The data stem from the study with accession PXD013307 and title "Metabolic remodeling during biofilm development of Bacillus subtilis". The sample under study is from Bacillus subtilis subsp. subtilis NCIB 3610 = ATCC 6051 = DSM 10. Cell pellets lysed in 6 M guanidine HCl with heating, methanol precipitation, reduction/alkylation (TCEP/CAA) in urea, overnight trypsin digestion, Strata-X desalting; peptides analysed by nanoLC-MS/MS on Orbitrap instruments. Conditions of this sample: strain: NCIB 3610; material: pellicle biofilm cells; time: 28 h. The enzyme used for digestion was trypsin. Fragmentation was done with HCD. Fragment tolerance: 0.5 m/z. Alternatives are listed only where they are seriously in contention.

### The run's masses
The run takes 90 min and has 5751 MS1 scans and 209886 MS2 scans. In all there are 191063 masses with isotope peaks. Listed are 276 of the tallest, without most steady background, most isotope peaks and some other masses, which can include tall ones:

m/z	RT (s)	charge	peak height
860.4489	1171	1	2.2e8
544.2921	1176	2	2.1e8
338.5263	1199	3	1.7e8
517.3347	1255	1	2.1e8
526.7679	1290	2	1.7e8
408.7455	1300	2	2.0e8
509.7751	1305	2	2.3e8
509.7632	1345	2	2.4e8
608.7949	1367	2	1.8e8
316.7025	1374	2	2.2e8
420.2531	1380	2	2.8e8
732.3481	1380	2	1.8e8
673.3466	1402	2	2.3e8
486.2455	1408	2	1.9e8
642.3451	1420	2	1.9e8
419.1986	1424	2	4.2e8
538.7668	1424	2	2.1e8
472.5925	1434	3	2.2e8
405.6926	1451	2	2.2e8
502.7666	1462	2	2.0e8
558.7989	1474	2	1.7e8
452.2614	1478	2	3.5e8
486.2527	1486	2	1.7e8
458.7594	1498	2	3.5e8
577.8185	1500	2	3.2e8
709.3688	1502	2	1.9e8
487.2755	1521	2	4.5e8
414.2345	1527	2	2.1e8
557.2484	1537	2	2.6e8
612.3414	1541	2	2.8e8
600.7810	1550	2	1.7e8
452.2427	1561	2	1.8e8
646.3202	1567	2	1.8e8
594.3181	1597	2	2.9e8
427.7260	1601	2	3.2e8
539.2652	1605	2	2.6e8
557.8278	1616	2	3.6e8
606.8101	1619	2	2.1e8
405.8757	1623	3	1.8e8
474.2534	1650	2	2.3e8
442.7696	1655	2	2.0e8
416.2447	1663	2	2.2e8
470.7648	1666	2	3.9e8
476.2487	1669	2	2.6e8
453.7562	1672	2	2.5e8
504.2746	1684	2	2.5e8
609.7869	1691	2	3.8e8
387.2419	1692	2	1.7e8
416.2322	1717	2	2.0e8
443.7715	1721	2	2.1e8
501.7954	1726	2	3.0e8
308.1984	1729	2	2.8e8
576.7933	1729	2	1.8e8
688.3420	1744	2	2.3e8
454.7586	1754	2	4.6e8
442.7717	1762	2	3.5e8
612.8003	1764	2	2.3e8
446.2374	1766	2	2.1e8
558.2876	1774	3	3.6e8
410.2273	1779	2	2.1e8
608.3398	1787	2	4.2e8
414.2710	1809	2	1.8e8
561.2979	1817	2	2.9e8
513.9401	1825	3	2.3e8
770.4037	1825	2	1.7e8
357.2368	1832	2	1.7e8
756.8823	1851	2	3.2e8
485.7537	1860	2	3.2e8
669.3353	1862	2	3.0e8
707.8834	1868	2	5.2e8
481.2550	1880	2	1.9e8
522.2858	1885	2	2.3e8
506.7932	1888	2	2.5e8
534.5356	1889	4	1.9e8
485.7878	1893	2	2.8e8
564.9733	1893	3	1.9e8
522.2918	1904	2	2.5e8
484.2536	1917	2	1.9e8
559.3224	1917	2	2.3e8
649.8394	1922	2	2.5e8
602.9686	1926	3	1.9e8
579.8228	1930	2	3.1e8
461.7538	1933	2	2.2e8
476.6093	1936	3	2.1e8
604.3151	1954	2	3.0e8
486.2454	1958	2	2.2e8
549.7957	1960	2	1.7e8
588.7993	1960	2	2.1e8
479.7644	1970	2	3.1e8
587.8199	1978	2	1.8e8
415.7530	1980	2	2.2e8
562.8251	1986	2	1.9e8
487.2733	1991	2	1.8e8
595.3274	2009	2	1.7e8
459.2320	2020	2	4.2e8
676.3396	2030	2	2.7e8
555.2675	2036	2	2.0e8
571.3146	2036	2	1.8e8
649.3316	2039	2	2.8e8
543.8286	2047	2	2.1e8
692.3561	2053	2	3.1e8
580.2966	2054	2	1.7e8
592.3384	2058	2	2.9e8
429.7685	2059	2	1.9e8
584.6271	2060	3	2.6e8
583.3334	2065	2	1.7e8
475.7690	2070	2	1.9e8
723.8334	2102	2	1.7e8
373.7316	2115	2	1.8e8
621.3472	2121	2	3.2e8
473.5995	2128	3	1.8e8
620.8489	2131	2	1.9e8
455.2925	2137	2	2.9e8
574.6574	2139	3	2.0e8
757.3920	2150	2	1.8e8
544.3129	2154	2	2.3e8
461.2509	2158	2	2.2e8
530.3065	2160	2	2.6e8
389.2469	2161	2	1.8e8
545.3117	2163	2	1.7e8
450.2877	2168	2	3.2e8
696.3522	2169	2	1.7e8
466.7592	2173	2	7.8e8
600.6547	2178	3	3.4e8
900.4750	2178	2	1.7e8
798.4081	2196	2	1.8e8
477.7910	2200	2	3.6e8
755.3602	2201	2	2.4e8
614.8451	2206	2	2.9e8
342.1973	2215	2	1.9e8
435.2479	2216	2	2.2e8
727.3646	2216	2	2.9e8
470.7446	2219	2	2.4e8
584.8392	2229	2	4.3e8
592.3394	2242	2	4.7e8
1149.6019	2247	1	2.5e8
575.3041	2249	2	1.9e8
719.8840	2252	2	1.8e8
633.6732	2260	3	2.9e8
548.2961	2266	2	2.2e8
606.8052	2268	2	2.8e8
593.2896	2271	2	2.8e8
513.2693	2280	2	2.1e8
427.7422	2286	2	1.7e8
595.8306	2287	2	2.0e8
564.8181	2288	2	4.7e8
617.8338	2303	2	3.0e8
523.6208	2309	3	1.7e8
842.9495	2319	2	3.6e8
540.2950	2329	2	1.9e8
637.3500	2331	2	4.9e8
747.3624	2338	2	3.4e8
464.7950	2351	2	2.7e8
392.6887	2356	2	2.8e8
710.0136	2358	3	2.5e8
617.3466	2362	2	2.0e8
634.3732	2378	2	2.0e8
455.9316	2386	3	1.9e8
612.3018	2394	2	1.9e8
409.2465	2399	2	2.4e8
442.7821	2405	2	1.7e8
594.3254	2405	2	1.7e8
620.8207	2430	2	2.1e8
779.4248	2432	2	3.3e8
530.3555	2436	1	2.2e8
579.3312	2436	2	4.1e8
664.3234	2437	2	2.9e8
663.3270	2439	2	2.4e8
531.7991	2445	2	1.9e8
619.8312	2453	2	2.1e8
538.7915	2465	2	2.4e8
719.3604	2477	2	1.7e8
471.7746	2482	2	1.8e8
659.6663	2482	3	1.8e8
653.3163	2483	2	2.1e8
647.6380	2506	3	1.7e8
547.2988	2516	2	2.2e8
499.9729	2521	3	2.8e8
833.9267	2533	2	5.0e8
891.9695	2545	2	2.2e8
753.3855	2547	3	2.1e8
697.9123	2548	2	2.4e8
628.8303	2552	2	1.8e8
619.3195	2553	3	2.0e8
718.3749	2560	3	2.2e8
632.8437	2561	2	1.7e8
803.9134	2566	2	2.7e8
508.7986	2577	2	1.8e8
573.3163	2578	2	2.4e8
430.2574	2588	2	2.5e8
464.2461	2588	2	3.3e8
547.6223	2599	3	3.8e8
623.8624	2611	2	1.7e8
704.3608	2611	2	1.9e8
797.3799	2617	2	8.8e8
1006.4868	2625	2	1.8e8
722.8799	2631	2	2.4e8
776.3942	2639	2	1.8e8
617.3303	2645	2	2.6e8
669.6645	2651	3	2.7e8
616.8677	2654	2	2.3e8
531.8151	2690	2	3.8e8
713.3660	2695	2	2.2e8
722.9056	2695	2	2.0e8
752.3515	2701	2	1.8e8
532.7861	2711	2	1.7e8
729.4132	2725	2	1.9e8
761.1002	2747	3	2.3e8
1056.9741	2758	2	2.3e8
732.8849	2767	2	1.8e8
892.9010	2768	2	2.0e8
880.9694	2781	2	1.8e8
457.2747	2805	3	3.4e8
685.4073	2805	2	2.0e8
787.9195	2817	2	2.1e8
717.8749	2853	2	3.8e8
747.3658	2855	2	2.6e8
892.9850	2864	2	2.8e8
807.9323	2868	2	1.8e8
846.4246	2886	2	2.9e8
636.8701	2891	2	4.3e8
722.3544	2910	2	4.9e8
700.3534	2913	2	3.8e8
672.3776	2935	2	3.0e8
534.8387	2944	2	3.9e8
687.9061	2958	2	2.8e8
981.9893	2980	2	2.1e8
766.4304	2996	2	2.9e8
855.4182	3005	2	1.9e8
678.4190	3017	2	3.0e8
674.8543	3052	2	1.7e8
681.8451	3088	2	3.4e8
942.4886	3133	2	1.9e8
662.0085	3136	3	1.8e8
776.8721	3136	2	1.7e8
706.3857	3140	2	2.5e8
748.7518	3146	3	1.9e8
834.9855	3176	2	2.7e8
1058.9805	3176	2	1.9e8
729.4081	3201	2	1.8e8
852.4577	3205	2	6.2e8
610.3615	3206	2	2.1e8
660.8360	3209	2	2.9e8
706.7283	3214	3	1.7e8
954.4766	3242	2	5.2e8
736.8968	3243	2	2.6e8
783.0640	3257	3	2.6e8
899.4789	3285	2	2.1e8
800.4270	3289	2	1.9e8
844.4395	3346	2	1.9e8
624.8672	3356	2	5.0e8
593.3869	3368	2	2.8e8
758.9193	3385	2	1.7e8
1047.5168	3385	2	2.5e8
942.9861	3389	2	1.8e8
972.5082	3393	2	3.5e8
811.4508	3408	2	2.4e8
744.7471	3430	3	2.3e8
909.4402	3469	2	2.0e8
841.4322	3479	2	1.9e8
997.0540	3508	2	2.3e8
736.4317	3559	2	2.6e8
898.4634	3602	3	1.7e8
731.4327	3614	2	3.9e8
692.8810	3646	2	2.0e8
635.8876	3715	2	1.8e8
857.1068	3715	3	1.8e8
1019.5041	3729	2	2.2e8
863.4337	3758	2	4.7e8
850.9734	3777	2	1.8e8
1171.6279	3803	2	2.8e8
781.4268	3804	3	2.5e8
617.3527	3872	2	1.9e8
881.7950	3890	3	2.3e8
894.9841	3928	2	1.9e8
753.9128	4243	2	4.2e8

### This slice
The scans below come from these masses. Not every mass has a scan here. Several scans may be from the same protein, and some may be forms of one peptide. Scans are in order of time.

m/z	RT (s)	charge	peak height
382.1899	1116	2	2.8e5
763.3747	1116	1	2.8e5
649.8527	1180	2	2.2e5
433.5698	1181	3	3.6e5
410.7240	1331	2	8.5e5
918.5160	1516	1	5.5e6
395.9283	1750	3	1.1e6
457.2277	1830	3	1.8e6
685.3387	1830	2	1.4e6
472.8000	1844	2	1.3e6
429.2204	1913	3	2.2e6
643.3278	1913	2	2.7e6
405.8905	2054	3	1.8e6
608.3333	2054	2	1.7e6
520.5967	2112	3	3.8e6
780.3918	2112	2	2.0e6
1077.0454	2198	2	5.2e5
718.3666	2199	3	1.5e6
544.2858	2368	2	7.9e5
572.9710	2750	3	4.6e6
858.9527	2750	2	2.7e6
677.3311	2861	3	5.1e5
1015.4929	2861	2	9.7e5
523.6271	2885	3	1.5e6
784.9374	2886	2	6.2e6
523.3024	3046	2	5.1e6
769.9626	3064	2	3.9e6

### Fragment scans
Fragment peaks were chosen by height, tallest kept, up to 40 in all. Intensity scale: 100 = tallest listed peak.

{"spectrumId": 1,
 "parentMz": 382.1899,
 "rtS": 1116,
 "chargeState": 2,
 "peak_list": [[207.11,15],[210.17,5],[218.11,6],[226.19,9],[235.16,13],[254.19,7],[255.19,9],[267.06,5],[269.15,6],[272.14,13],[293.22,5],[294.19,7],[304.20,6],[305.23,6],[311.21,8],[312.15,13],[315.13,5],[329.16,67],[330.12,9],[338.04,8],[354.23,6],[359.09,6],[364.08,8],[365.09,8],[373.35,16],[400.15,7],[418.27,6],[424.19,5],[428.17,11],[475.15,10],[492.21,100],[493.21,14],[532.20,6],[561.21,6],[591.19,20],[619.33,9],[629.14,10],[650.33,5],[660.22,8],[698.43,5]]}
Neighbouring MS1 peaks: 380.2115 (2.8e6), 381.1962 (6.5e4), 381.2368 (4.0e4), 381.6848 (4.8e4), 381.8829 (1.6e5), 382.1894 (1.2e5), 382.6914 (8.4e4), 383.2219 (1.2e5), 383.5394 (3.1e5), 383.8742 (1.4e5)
Ranked matches:
  GDVYGPR 98%
From: Probable xanthine dehydrogenase subunit D (pucD, O32144)
Peak assignments:
492.21 y4
329.16 y3
591.19 y5
373.35 prec-H2O++
493.21 y4 isotope
312.15 y3-NH3
272.14 b3 or y2
475.15 y4-NH3 or b5-NH3
311.21 y3-H2O
561.21 a6

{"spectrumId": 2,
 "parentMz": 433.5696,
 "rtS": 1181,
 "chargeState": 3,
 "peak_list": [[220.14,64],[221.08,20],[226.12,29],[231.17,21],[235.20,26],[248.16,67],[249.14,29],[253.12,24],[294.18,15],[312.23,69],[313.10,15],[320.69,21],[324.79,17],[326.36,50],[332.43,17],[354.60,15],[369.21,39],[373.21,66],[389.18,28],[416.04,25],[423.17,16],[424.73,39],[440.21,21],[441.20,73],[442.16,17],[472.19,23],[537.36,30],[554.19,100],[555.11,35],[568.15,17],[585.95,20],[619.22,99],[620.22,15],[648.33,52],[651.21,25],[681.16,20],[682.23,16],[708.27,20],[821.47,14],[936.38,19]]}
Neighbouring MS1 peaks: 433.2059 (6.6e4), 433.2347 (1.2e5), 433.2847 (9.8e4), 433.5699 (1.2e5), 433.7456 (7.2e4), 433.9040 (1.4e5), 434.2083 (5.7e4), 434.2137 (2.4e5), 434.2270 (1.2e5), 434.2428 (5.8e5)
Ranked matches:
  KPHDLGPLEHR 99%
From: Probable xanthine dehydrogenase subunit D (pucD, O32144)
Peak assignments:
554.19 y4
441.20 y3
312.23 y2
373.21 b7++
648.33 b6
326.36 y5++
555.11 y4 isotope
537.36 y9++
226.12 b2
651.21 y5
585.95 y10++
708.27 y6
936.38 y8
324.79 b6++
442.16 y3 isotope
423.17 y3-H2O
294.18 y2-H2O
354.60 y6++
821.47 y7

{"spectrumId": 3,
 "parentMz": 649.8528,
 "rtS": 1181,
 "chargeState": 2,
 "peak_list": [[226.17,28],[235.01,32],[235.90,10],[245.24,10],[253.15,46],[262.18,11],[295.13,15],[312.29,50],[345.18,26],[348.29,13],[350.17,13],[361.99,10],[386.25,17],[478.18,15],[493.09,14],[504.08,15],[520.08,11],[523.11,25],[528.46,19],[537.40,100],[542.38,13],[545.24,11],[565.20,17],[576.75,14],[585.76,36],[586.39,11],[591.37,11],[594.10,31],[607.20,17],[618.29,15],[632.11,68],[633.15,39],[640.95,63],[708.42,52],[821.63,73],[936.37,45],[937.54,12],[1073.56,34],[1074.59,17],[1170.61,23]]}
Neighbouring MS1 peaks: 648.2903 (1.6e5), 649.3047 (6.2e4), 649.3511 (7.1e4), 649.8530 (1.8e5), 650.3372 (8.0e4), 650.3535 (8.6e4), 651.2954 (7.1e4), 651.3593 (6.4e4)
Same neutral mass as scan 2, in a different charge state and at about the same time. Recurring here: scan 2's b2, y2, y6, y7, y8, y9++ and y10++.
Ranked matches:
  KPHDLGPLEHR 99%
From: Probable xanthine dehydrogenase subunit D (pucD, O32144)
Peak assignments:
537.40 y9++
821.63 y7
640.95 prec-H2O++
708.42 y6
312.29 y2
936.37 y8
585.76 y10++
1073.56 y9
226.17 b2
345.18 b3-H2O
1170.61 y10
528.46 y9-H2O++
1074.59 y9 isotope
478.18 b4
295.13 y2-NH3
937.54 y8 isotope
591.37 b5

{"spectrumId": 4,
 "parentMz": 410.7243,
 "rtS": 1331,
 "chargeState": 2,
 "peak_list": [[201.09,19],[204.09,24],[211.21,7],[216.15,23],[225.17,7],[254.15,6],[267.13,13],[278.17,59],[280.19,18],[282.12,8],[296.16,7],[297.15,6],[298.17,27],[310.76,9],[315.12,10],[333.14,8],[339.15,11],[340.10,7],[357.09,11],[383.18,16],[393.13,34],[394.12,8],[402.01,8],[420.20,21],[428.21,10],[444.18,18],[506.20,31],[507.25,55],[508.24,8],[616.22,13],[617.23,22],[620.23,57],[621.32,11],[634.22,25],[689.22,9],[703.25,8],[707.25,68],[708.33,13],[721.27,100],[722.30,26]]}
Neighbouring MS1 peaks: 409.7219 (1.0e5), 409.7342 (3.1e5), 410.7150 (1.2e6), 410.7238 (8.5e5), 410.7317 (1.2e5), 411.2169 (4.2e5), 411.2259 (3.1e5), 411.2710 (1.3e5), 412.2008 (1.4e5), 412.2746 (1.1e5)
Ranked matches:
  LSLSSEGK 99%
From: Probable xanthine dehydrogenase subunit D (pucD, O32144)
Peak assignments:
707.25 y7
620.23 y6
507.25 y5
204.09 y2
617.23 b6
420.20 y4
201.09 b2
383.18 b4-H2O
708.33 y7 isotope
621.32 y6 isotope
315.12 y3-H2O
310.76 y6++
333.14 y3
508.24 y5 isotope
296.16 b3-H2O
254.15 y5++

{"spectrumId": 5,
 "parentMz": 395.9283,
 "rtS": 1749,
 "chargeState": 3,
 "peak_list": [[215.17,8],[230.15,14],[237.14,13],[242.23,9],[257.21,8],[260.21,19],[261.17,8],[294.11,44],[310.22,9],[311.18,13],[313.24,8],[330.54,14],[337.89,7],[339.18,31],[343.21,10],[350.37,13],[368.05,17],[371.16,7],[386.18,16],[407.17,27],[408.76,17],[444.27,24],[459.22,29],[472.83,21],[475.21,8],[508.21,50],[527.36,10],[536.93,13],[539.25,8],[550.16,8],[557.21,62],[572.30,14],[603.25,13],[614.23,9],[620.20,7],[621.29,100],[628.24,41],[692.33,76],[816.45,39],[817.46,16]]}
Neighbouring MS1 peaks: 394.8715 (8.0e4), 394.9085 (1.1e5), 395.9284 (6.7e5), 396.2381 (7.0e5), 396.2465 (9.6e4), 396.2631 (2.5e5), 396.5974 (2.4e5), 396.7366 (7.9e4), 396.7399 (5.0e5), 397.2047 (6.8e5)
Ranked matches:
  LKKPFLAQLK 99%
From: Probable xanthine dehydrogenase subunit D (pucD, O32144)
Peak assignments:
816.45 y7
459.22 y4
472.83 y8++
260.21 y2
408.76 y7++
817.46 y7 isotope
572.30 y5
230.15 y4++
536.93 y9++
242.23 b2
614.23 b5
371.16 y3-NH3

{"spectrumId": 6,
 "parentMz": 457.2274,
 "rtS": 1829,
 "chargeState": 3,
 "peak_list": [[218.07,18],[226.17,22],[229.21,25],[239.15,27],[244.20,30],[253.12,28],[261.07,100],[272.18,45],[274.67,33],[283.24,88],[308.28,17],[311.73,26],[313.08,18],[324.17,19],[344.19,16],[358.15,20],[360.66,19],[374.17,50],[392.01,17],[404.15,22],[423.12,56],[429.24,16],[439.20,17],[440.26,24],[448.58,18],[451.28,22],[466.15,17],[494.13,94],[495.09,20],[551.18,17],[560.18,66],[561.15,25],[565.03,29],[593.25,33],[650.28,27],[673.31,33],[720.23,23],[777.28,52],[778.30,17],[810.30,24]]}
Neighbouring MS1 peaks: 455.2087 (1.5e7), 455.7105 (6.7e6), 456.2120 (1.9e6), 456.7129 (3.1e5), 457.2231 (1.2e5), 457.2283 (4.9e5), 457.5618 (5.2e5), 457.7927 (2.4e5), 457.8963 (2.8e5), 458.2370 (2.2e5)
Ranked matches:
  AVHDAVGC(+57.02)WINK 99%
From: Probable xanthine dehydrogenase subunit D (pucD, O32144)
Peak assignments:
261.07 y2
494.13 b5
560.18 y4
423.12 b4
777.28 y6
374.17 y3
593.25 b6
650.28 b7
561.15 y4 isotope
810.30 b8
720.23 y5
451.28 prec-H2O+++
495.09 b5 isotope
360.66 y5++
439.20 y7++
778.30 y6 isotope

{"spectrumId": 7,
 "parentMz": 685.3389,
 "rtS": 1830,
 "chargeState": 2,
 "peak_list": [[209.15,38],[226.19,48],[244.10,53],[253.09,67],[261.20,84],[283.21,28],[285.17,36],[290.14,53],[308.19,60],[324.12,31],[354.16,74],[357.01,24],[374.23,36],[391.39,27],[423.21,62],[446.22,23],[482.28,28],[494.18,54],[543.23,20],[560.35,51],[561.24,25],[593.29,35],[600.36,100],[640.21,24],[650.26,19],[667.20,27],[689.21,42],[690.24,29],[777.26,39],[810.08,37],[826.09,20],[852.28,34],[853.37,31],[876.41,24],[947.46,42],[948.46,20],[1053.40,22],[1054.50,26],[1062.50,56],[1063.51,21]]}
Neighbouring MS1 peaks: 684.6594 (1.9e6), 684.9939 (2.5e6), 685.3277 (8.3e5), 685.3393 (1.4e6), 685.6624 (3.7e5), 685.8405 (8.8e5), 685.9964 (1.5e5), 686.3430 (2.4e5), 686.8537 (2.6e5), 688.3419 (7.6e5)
Same neutral mass as scan 6, at another charge and at about the same time. Recurring here: that scan's b4, b5, b6, b7, y2, y3, y4 and y6.
Ranked matches:
  AVHDAVGC(+57.02)WINK 99%
From: Probable xanthine dehydrogenase subunit D (pucD, O32144)
Peak assignments:
600.36 y10++
261.20 y2
423.21 b4
308.19 b3
1062.50 y9
494.18 b5
290.14 b3-H2O
560.35 y4
947.46 y8
777.26 y6
374.23 y3
593.29 b6
561.24 y4 isotope
876.41 y7
1063.51 y9 isotope
948.46 y8 isotope
543.23 y4-NH3
650.26 b7

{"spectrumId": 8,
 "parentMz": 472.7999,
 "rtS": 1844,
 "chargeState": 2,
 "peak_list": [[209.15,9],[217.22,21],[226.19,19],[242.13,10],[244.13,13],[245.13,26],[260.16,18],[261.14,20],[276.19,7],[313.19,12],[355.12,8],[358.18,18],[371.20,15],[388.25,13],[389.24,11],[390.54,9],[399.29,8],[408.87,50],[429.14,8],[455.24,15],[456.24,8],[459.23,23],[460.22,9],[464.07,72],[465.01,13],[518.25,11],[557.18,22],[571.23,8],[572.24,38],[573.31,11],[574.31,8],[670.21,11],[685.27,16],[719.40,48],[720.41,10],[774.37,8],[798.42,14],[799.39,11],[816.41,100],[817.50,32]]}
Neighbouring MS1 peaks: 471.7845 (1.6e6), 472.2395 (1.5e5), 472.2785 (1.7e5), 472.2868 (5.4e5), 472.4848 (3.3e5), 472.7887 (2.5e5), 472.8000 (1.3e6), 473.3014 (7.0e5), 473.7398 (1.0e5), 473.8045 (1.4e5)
Against scan 5, this peptide measures about 241.18 Da lighter. The peaks in common include scan 5's y2, y4, y5, y7 and y7++.
Ranked matches:
  KPFLAQLK 99%
From: Probable xanthine dehydrogenase subunit D (pucD, O32144)
Peak assignments:
816.41 y7
464.07 prec-H2O++
408.87 y7++
719.40 y6
572.24 y5
817.50 y7 isotope
459.23 y4
557.18 b5
226.19 b2
260.16 y2
685.27 b6
371.20 y3-NH3
798.42 b7
388.25 y3
573.31 y5 isotope
720.41 y6 isotope
242.13 y2-H2O
209.15 b2-NH3
460.22 y4 isotope
355.12 b3-H2O

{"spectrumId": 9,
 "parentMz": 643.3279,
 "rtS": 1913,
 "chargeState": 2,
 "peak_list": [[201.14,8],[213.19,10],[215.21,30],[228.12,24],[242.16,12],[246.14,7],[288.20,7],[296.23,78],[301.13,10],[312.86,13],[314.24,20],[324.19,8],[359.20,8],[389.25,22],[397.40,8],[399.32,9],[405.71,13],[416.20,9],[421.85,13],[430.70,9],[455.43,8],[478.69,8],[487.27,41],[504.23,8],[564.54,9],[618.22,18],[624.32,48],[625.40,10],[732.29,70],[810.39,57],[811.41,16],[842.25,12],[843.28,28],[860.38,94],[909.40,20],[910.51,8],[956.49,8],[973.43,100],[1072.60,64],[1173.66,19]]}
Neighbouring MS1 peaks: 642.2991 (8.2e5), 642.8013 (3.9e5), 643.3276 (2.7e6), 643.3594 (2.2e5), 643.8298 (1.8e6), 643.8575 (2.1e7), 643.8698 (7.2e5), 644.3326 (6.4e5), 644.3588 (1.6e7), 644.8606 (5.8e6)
Ranked matches:
  GTSMVWHAIQR 99%
From: Probable xanthine dehydrogenase subunit D (pucD, O32144)
Peak assignments:
810.39 y6
624.32 y5
487.27 y4
228.12 b3-H2O
909.40 y7
811.41 y6 isotope
312.86 y5++
405.71 y6++
625.40 y5 isotope
416.20 y3
399.32 y3-NH3
564.54 y9++
455.43 y7++
359.20 b4-H2O
910.51 y7 isotope
246.14 b3

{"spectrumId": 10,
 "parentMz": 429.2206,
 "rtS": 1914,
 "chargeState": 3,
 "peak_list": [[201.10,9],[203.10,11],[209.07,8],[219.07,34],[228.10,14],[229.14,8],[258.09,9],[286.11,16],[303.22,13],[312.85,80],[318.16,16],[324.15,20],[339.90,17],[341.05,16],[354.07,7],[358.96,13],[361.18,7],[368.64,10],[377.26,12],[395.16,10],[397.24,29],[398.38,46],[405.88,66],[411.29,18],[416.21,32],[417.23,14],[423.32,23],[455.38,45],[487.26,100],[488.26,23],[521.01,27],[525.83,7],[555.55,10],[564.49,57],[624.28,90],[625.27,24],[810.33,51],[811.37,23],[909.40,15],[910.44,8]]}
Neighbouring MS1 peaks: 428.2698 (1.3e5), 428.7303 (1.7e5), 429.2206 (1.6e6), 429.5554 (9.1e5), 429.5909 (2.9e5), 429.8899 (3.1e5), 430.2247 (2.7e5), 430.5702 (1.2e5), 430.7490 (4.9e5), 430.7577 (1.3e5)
Same neutral mass as scan 9, in a different charge state and at about the same time. The peaks in common include that scan's y4, y5, y5++, y6, y6++, y7, y7++ and y9++.
Ranked matches:
  GTSMVWHAIQR 99%
From: Probable xanthine dehydrogenase subunit D (pucD, O32144)
Peak assignments:
487.26 y4
624.28 y5
312.85 y5++
405.88 y6++
564.49 y9++
810.33 y6
455.38 y7++
416.21 y3
521.01 y8++
625.27 y5 isotope
423.32 prec-H2O+++
811.37 y6 isotope
488.26 y4 isotope
286.11 y2-NH3
909.40 y7
228.10 b3-H2O
303.22 y2
209.07 y5+++ or y3++
910.44 y7 isotope

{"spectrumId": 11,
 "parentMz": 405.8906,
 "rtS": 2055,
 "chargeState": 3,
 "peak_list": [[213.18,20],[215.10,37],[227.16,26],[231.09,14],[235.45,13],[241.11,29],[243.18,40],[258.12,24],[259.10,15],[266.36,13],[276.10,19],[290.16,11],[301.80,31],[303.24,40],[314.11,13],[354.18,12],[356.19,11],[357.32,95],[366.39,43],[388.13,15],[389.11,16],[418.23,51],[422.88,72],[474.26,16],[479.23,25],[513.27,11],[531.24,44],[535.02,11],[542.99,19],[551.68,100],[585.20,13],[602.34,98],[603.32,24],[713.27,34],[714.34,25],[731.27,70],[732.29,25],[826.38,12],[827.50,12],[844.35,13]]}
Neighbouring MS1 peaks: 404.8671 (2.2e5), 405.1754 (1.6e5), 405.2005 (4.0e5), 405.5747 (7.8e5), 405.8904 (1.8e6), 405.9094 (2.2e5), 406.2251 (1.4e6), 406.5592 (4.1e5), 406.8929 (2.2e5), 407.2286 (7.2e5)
Ranked matches:
  EELLEAIDRK 99%
From: Probable xanthine dehydrogenase subunit D (pucD, O32144)
Peak assignments:
602.34 y5
422.88 y7++
731.27 y6
418.23 y3
531.24 y4
366.39 y6++
303.24 y2
301.80 y5++
241.11 b2-H2O
732.29 y6 isotope
479.23 y8++
603.32 y5 isotope
231.09 a2
844.35 y7
266.36 y4++
354.18 b3-H2O
513.27 y4-H2O

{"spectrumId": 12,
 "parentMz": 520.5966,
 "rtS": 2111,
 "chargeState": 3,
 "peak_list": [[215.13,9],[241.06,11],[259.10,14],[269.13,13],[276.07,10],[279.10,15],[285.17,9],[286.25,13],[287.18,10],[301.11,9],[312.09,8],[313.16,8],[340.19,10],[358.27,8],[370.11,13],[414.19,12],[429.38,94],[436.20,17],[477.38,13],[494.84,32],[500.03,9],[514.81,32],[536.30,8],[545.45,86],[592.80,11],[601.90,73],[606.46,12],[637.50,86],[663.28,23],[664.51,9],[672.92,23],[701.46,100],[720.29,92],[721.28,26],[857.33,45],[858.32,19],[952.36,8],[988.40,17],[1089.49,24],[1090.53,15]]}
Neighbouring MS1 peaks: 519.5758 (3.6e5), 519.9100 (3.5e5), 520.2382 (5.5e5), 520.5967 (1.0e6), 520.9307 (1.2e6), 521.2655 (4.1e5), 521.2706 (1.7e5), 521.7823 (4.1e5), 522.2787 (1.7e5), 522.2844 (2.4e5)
Ranked matches:
  GTGAAITMHGGGLGFGR 99%
From: Probable xanthine dehydrogenase subunit D (pucD, O32144)
Peak assignments:
701.46 y15++
429.38 y9++
720.29 y8
545.45 y11++
637.50 y13++
601.90 y12++
857.33 y9
494.84 y10++
514.81 prec-H2O+++
721.28 y8 isotope
1089.49 y11
672.92 y14++
663.28 y7
858.32 y9 isotope
988.40 y10
436.20 y4
1090.53 y11 isotope
259.10 a4
269.13 b4-H2O
592.80 y12-H2O++
340.19 b5-H2O
215.13 y2-NH3
536.30 y11-H2O++

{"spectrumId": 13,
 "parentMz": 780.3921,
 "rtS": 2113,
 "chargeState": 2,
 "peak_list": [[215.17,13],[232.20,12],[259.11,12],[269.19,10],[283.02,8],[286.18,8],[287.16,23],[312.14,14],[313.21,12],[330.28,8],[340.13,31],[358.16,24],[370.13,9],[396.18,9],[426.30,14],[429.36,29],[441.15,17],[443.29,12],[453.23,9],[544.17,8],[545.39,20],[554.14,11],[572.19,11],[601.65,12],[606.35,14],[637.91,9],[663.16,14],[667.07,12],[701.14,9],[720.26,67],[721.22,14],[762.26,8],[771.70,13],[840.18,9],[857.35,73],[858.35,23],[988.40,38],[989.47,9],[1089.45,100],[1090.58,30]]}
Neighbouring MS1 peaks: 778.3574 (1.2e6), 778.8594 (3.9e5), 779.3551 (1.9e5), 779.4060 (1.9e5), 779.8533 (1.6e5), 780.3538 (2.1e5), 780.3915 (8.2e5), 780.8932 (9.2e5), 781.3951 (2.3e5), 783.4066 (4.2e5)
The same neutral mass as scan 12, at another charge and at about the same time. The peaks in common include scan 12's y7, y8, y9, y9++, y10, y11, y11++ and y12++.
Ranked matches:
  GTGAAITMHGGGLGFGR 99%
From: Probable xanthine dehydrogenase subunit D (pucD, O32144)
Peak assignments:
1089.45 y11
857.35 y9
720.26 y8
988.40 y10
340.13 b5-H2O
1090.58 y11 isotope
429.36 y9++
358.16 b5
858.35 y9 isotope
287.16 b4
545.39 y11++
663.16 y7
606.35 y6
721.22 y8 isotope
232.20 y2
443.29 a6
259.11 a4
601.65 y12++
554.14 b7-H2O
572.19 b7
269.19 b4-H2O
453.23 b6-H2O
989.47 y10 isotope
544.17 a7
330.28 a5

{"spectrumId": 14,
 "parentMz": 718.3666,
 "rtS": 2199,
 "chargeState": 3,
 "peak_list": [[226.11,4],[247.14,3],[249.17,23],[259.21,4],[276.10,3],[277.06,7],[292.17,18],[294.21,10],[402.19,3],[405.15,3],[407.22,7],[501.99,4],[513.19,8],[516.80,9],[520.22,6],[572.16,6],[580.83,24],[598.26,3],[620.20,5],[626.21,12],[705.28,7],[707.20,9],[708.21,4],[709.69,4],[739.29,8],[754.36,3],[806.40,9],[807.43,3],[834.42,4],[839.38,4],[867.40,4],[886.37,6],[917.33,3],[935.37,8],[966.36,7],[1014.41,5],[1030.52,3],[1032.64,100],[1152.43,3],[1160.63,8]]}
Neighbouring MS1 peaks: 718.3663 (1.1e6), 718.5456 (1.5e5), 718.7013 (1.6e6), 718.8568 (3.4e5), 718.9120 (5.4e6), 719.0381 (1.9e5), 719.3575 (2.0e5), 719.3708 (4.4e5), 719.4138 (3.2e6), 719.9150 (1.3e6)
Ranked matches:
  LIDC(+57.02)EHAIAAGPVVSPQGYR 90%
From: Probable xanthine dehydrogenase subunit D (pucD, O32144)
Peak assignments:
806.40 y7
707.20 y6
935.37 b8-NH3
620.20 y5
839.38 b7
708.21 y6 isotope
807.43 y7 isotope

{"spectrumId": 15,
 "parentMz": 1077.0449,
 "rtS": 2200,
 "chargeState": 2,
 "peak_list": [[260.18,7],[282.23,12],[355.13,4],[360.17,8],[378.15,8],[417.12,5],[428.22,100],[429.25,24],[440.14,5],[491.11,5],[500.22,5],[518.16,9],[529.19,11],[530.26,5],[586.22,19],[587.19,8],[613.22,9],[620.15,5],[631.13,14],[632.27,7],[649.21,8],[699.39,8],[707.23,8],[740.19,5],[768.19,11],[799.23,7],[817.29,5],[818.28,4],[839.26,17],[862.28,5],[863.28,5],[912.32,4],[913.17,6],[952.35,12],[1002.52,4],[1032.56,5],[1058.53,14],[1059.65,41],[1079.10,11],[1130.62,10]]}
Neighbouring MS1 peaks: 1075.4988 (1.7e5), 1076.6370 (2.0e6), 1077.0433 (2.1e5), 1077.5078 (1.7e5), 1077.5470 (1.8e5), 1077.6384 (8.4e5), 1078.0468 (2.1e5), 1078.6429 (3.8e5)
Same neutral mass as scan 14, in a different charge state and at about the same time. Recurring here: that scan's b7, y5 and y6.
Ranked matches:
  LIDC(+57.02)EHAIAAGPVVSPQGYR 90%
From: Probable xanthine dehydrogenase subunit D (pucD, O32144)
Peak assignments:
1059.65 y10
839.26 b7
631.13 b5
952.35 b8
768.19 b6
1130.62 y11
613.22 b5-H2O
378.15 y3-NH3
707.23 y6
632.27 b5 isotope
740.19 a6
620.15 y5
817.29 y16-H2O++
1002.52 y9

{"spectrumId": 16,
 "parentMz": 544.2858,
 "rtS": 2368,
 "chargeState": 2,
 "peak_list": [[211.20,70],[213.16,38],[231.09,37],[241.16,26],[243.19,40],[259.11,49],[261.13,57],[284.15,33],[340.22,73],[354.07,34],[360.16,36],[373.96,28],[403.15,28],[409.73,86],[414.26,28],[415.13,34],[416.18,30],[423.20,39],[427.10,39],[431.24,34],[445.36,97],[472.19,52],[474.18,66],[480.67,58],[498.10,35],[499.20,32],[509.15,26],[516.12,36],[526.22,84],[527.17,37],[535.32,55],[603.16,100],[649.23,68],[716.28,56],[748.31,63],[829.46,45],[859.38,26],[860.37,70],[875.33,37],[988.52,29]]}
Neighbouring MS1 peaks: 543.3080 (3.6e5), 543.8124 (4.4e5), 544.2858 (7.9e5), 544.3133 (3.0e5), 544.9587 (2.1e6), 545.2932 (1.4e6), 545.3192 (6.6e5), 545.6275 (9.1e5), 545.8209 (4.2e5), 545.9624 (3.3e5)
Compared with scan 11, the neutral mass is about 128.09 Da lighter. Shifted by that mass, divided by the ion's charge: scan 11's y4 to 403.15 (y3 here), y5 to 474.18 (y4 here), y6 to 603.16 (y5 here), y7 to 716.28 (y6 here), y8++ to 415.13 (y7++ here).
Ranked matches:
  EELLEAIDR 99%
From: Probable xanthine dehydrogenase subunit D (pucD, O32144)
Peak assignments:
603.16 y5
474.18 y4
716.28 y6
535.32 prec-H2O++
259.11 b2
829.46 y7
231.09 a2
415.13 y7++
354.07 b3-H2O
403.15 y3
241.16 b2-H2O

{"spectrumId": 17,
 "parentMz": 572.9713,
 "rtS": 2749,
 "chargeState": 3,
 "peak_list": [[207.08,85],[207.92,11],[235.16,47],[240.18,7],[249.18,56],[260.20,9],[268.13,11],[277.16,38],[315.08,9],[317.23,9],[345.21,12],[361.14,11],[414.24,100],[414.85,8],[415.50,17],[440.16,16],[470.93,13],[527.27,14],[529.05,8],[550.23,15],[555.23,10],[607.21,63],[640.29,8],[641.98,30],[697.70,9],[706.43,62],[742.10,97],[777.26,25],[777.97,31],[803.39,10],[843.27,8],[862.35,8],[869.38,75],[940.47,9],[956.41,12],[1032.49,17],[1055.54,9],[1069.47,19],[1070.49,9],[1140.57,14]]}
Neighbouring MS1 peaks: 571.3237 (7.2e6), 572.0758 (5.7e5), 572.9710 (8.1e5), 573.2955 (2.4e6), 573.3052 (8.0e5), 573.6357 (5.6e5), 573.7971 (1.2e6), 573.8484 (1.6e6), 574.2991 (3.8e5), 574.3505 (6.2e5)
Ranked matches:
  YAAENLDHYLIPGIK 99%
From: Probable xanthine dehydrogenase subunit D (pucD, O32144)
Peak assignments:
414.24 y4
742.10 y13++
207.08 a2
706.43 y12++
235.16 b2
641.98 y11++
527.27 y5
470.93 y8++
803.39 y7
260.20 y2
317.23 y3
1055.54 y9
940.47 y8
640.29 y6

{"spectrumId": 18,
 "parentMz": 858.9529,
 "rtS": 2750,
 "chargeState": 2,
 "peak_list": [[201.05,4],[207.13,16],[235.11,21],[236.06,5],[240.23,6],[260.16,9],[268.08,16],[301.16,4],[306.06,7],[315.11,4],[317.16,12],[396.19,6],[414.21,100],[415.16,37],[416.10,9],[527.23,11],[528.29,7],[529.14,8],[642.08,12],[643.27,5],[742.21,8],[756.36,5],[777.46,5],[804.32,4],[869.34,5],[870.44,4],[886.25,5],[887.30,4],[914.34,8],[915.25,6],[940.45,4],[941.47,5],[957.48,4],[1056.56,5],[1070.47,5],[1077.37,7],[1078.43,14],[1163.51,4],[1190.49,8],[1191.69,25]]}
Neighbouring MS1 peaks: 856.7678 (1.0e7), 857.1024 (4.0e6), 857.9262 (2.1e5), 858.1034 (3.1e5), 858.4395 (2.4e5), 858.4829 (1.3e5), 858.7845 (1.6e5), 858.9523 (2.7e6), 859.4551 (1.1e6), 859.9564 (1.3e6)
Same neutral mass as scan 17, in a different charge state and at about the same time. Shared peaks include scan 17's b2, y2, y3, y4, y5, y8, y11++ and y13++.
Ranked matches:
  YAAENLDHYLIPGIK 99%
From: Probable xanthine dehydrogenase subunit D (pucD, O32144)
Peak assignments:
414.21 y4
415.16 y4 isotope
235.11 b2
207.13 a2
642.08 y11++
317.16 y3
527.23 y5
260.16 y2
742.21 y13++
914.34 b8
1190.49 b10
306.06 b3
1077.37 b9
915.25 b8 isotope
396.19 y4-H2O
886.25 a8
940.45 y8

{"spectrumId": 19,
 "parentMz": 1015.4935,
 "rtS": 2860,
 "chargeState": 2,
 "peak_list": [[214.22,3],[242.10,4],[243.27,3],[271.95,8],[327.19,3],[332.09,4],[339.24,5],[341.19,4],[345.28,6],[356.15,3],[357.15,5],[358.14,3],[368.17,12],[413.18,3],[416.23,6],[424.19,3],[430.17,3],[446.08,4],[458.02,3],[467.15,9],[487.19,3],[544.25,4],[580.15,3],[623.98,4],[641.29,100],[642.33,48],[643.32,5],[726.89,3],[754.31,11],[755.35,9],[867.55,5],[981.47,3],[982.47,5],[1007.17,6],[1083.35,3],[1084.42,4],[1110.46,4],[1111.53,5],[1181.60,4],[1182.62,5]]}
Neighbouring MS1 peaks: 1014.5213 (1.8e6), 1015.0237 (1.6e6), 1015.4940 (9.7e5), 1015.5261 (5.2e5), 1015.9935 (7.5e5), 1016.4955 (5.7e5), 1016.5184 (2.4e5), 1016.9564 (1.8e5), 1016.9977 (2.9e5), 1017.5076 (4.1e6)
Ranked matches:
  AAEWSGC(+57.02)SAENLIPGAAGLR 99%
From: Probable xanthine dehydrogenase subunit D (pucD, O32144)
Peak assignments:
641.29 y7
642.33 y7 isotope
754.31 y8
271.95 b3
416.23 y4
345.28 y3
867.55 y9
1181.60 y12
1110.46 y11
544.25 y6
458.02 b4
981.47 y10
487.19 y5
430.17 a4
327.19 y3-H2O

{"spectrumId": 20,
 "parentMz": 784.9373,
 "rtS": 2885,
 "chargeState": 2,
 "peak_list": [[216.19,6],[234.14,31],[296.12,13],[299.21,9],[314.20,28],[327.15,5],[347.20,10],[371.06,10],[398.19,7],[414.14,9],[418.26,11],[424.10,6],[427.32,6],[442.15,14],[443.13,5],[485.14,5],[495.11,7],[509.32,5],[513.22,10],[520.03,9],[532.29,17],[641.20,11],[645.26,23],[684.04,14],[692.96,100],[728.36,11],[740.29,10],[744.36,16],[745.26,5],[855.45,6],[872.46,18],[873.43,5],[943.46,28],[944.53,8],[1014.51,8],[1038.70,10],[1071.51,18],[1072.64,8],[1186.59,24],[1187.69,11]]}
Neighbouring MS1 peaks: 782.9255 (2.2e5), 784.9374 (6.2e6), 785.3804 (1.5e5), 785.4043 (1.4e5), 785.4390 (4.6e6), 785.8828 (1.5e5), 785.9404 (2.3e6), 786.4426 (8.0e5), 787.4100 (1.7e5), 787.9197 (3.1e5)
Ranked matches:
  IAPTDGAAQVLNAISK 99%
From: Probable xanthine dehydrogenase subunit D (pucD, O32144)
Peak assignments:
692.96 y14++
234.14 y2
943.46 y9
1186.59 y12
645.26 y6
872.46 y8
1071.51 y11
532.29 y5
744.36 y7
684.04 y14-H2O++
1187.69 y12 isotope
728.36 y15++
418.26 y4
347.20 y3
1072.64 y11 isotope
944.53 y9 isotope
1014.51 y10
216.19 y2-H2O
855.45 y8-NH3
873.43 y8 isotope
745.26 y7 isotope

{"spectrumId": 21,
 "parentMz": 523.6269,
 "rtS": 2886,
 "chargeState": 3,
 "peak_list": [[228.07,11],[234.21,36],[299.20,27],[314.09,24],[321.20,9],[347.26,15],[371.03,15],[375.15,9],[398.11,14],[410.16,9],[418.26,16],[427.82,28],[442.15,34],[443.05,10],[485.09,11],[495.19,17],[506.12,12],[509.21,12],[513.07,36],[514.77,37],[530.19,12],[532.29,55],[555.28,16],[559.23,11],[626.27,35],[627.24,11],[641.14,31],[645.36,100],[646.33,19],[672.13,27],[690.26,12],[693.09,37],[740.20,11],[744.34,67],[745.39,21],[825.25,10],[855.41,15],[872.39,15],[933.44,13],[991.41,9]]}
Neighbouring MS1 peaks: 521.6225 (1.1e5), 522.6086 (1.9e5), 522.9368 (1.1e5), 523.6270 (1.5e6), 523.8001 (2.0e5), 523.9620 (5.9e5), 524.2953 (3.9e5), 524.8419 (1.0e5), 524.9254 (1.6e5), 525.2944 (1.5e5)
Same neutral mass as scan 20, in a different charge state and at about the same time. Recurring here: that scan's y2, y3, y4, y5, y6, y7, y8 and y14++.
Ranked matches:
  IAPTDGAAQVLNAISK 99%
From: Probable xanthine dehydrogenase subunit D (pucD, O32144)
Peak assignments:
645.36 y6
744.34 y7
532.29 y5
693.09 y14++
234.21 y2
626.27 b7
427.82 y8-H2O++
745.39 y7 isotope
646.33 y6 isotope
555.28 b6
418.26 y4
347.26 y3
872.39 y8
627.24 b7 isotope
825.25 b9

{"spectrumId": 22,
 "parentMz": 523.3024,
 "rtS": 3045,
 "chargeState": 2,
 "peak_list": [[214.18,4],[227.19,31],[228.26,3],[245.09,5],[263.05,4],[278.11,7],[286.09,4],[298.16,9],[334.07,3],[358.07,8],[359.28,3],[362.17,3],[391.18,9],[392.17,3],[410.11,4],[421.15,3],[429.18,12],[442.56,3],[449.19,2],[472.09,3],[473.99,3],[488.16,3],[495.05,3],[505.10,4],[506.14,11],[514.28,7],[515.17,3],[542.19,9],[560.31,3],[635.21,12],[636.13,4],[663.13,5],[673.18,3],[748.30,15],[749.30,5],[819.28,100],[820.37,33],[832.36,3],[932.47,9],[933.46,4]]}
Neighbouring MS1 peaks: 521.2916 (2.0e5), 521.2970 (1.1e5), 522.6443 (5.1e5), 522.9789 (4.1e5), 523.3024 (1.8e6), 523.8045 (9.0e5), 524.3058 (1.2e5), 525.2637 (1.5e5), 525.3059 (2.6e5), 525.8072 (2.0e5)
Ranked matches:
  LIAIEDLMK 99%
From: Probable xanthine dehydrogenase subunit D (pucD, O32144)
Peak assignments:
819.28 y7
820.37 y7 isotope
227.19 b2
748.30 y6
635.21 y5
506.14 y4
932.47 y8
298.16 b3
391.18 y3
278.11 y2
514.28 prec-H2O++
749.30 y6 isotope
636.13 y5 isotope
933.46 y8 isotope
392.17 y3 isotope
488.16 y4-H2O

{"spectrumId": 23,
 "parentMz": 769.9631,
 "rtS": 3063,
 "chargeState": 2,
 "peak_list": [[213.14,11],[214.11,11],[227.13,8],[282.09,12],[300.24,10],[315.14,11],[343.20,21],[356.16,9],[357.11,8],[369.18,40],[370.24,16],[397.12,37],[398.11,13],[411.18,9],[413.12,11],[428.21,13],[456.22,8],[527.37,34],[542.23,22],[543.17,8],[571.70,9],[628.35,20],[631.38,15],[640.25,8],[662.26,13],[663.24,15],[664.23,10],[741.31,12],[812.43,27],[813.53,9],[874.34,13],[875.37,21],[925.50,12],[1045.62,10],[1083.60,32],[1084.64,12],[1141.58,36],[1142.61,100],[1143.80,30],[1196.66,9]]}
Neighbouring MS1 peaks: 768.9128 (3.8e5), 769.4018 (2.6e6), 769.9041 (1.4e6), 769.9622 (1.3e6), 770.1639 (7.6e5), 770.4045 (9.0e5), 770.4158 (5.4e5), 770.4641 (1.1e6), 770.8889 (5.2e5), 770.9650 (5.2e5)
Ranked matches:
  GVGEIGTIAITPAIVK 99%
From: Probable xanthine dehydrogenase subunit D (pucD, O32144)
Peak assignments:
527.37 y5
1083.60 y11
812.43 y8
542.23 y11++
343.20 b4
628.35 y6
428.21 a5
741.31 y7 or y15++
1084.64 y11 isotope
925.50 y9
413.12 y4-NH3
214.11 b3
315.14 a4
813.53 y8 isotope
1196.66 y12
456.22 b5

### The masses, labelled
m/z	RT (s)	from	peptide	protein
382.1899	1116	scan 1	GDVYGPR	pucD
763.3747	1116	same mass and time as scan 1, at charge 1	GDVYGPR	pucD
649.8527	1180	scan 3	KPHDLGPLEHR	pucD
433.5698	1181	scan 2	KPHDLGPLEHR	pucD
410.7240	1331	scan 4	LSLSSEGK	pucD
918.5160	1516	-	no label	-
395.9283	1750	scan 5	LKKPFLAQLK	pucD
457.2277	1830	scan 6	AVHDAVGC(+57.02)WINK	pucD
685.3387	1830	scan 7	AVHDAVGC(+57.02)WINK	pucD
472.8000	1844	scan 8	KPFLAQLK	pucD
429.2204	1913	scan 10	GTSMVWHAIQR	pucD
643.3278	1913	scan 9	GTSMVWHAIQR	pucD
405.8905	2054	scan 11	EELLEAIDRK	pucD
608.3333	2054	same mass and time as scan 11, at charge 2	EELLEAIDRK	pucD
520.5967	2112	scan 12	GTGAAITMHGGGLGFGR	pucD
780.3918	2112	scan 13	GTGAAITMHGGGLGFGR	pucD
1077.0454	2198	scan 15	LIDC(+57.02)EHAIAAGPVVSPQGYR	pucD
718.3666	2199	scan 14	LIDC(+57.02)EHAIAAGPVVSPQGYR	pucD
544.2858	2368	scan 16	EELLEAIDR	pucD
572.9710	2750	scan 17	YAAENLDHYLIPGIK	pucD
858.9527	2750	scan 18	YAAENLDHYLIPGIK	pucD
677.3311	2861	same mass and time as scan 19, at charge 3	AAEWSGC(+57.02)SAENLIPGAAGLR	pucD
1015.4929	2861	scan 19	AAEWSGC(+57.02)SAENLIPGAAGLR	pucD
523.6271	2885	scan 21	IAPTDGAAQVLNAISK	pucD
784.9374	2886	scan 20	IAPTDGAAQVLNAISK	pucD
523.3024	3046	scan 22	LIAIEDLMK	pucD
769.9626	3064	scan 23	GVGEIGTIAITPAIVK	pucD

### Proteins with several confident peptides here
- Scans 1, 2, 3, 4, 5, 6, 7, 8, 9, 10, 11, 12, 13, 14, 15, 16, 17, 18, 19, 20, 21, 22 and 23: 16 peptides of Probable xanthine dehydrogenase subunit D (pucD, O32144). These scans cover residues 383-409, 426-442, 450-457, 511-531, 534-553, 615-634, 660-674, 681-724 and 730-739 of its 745 residues.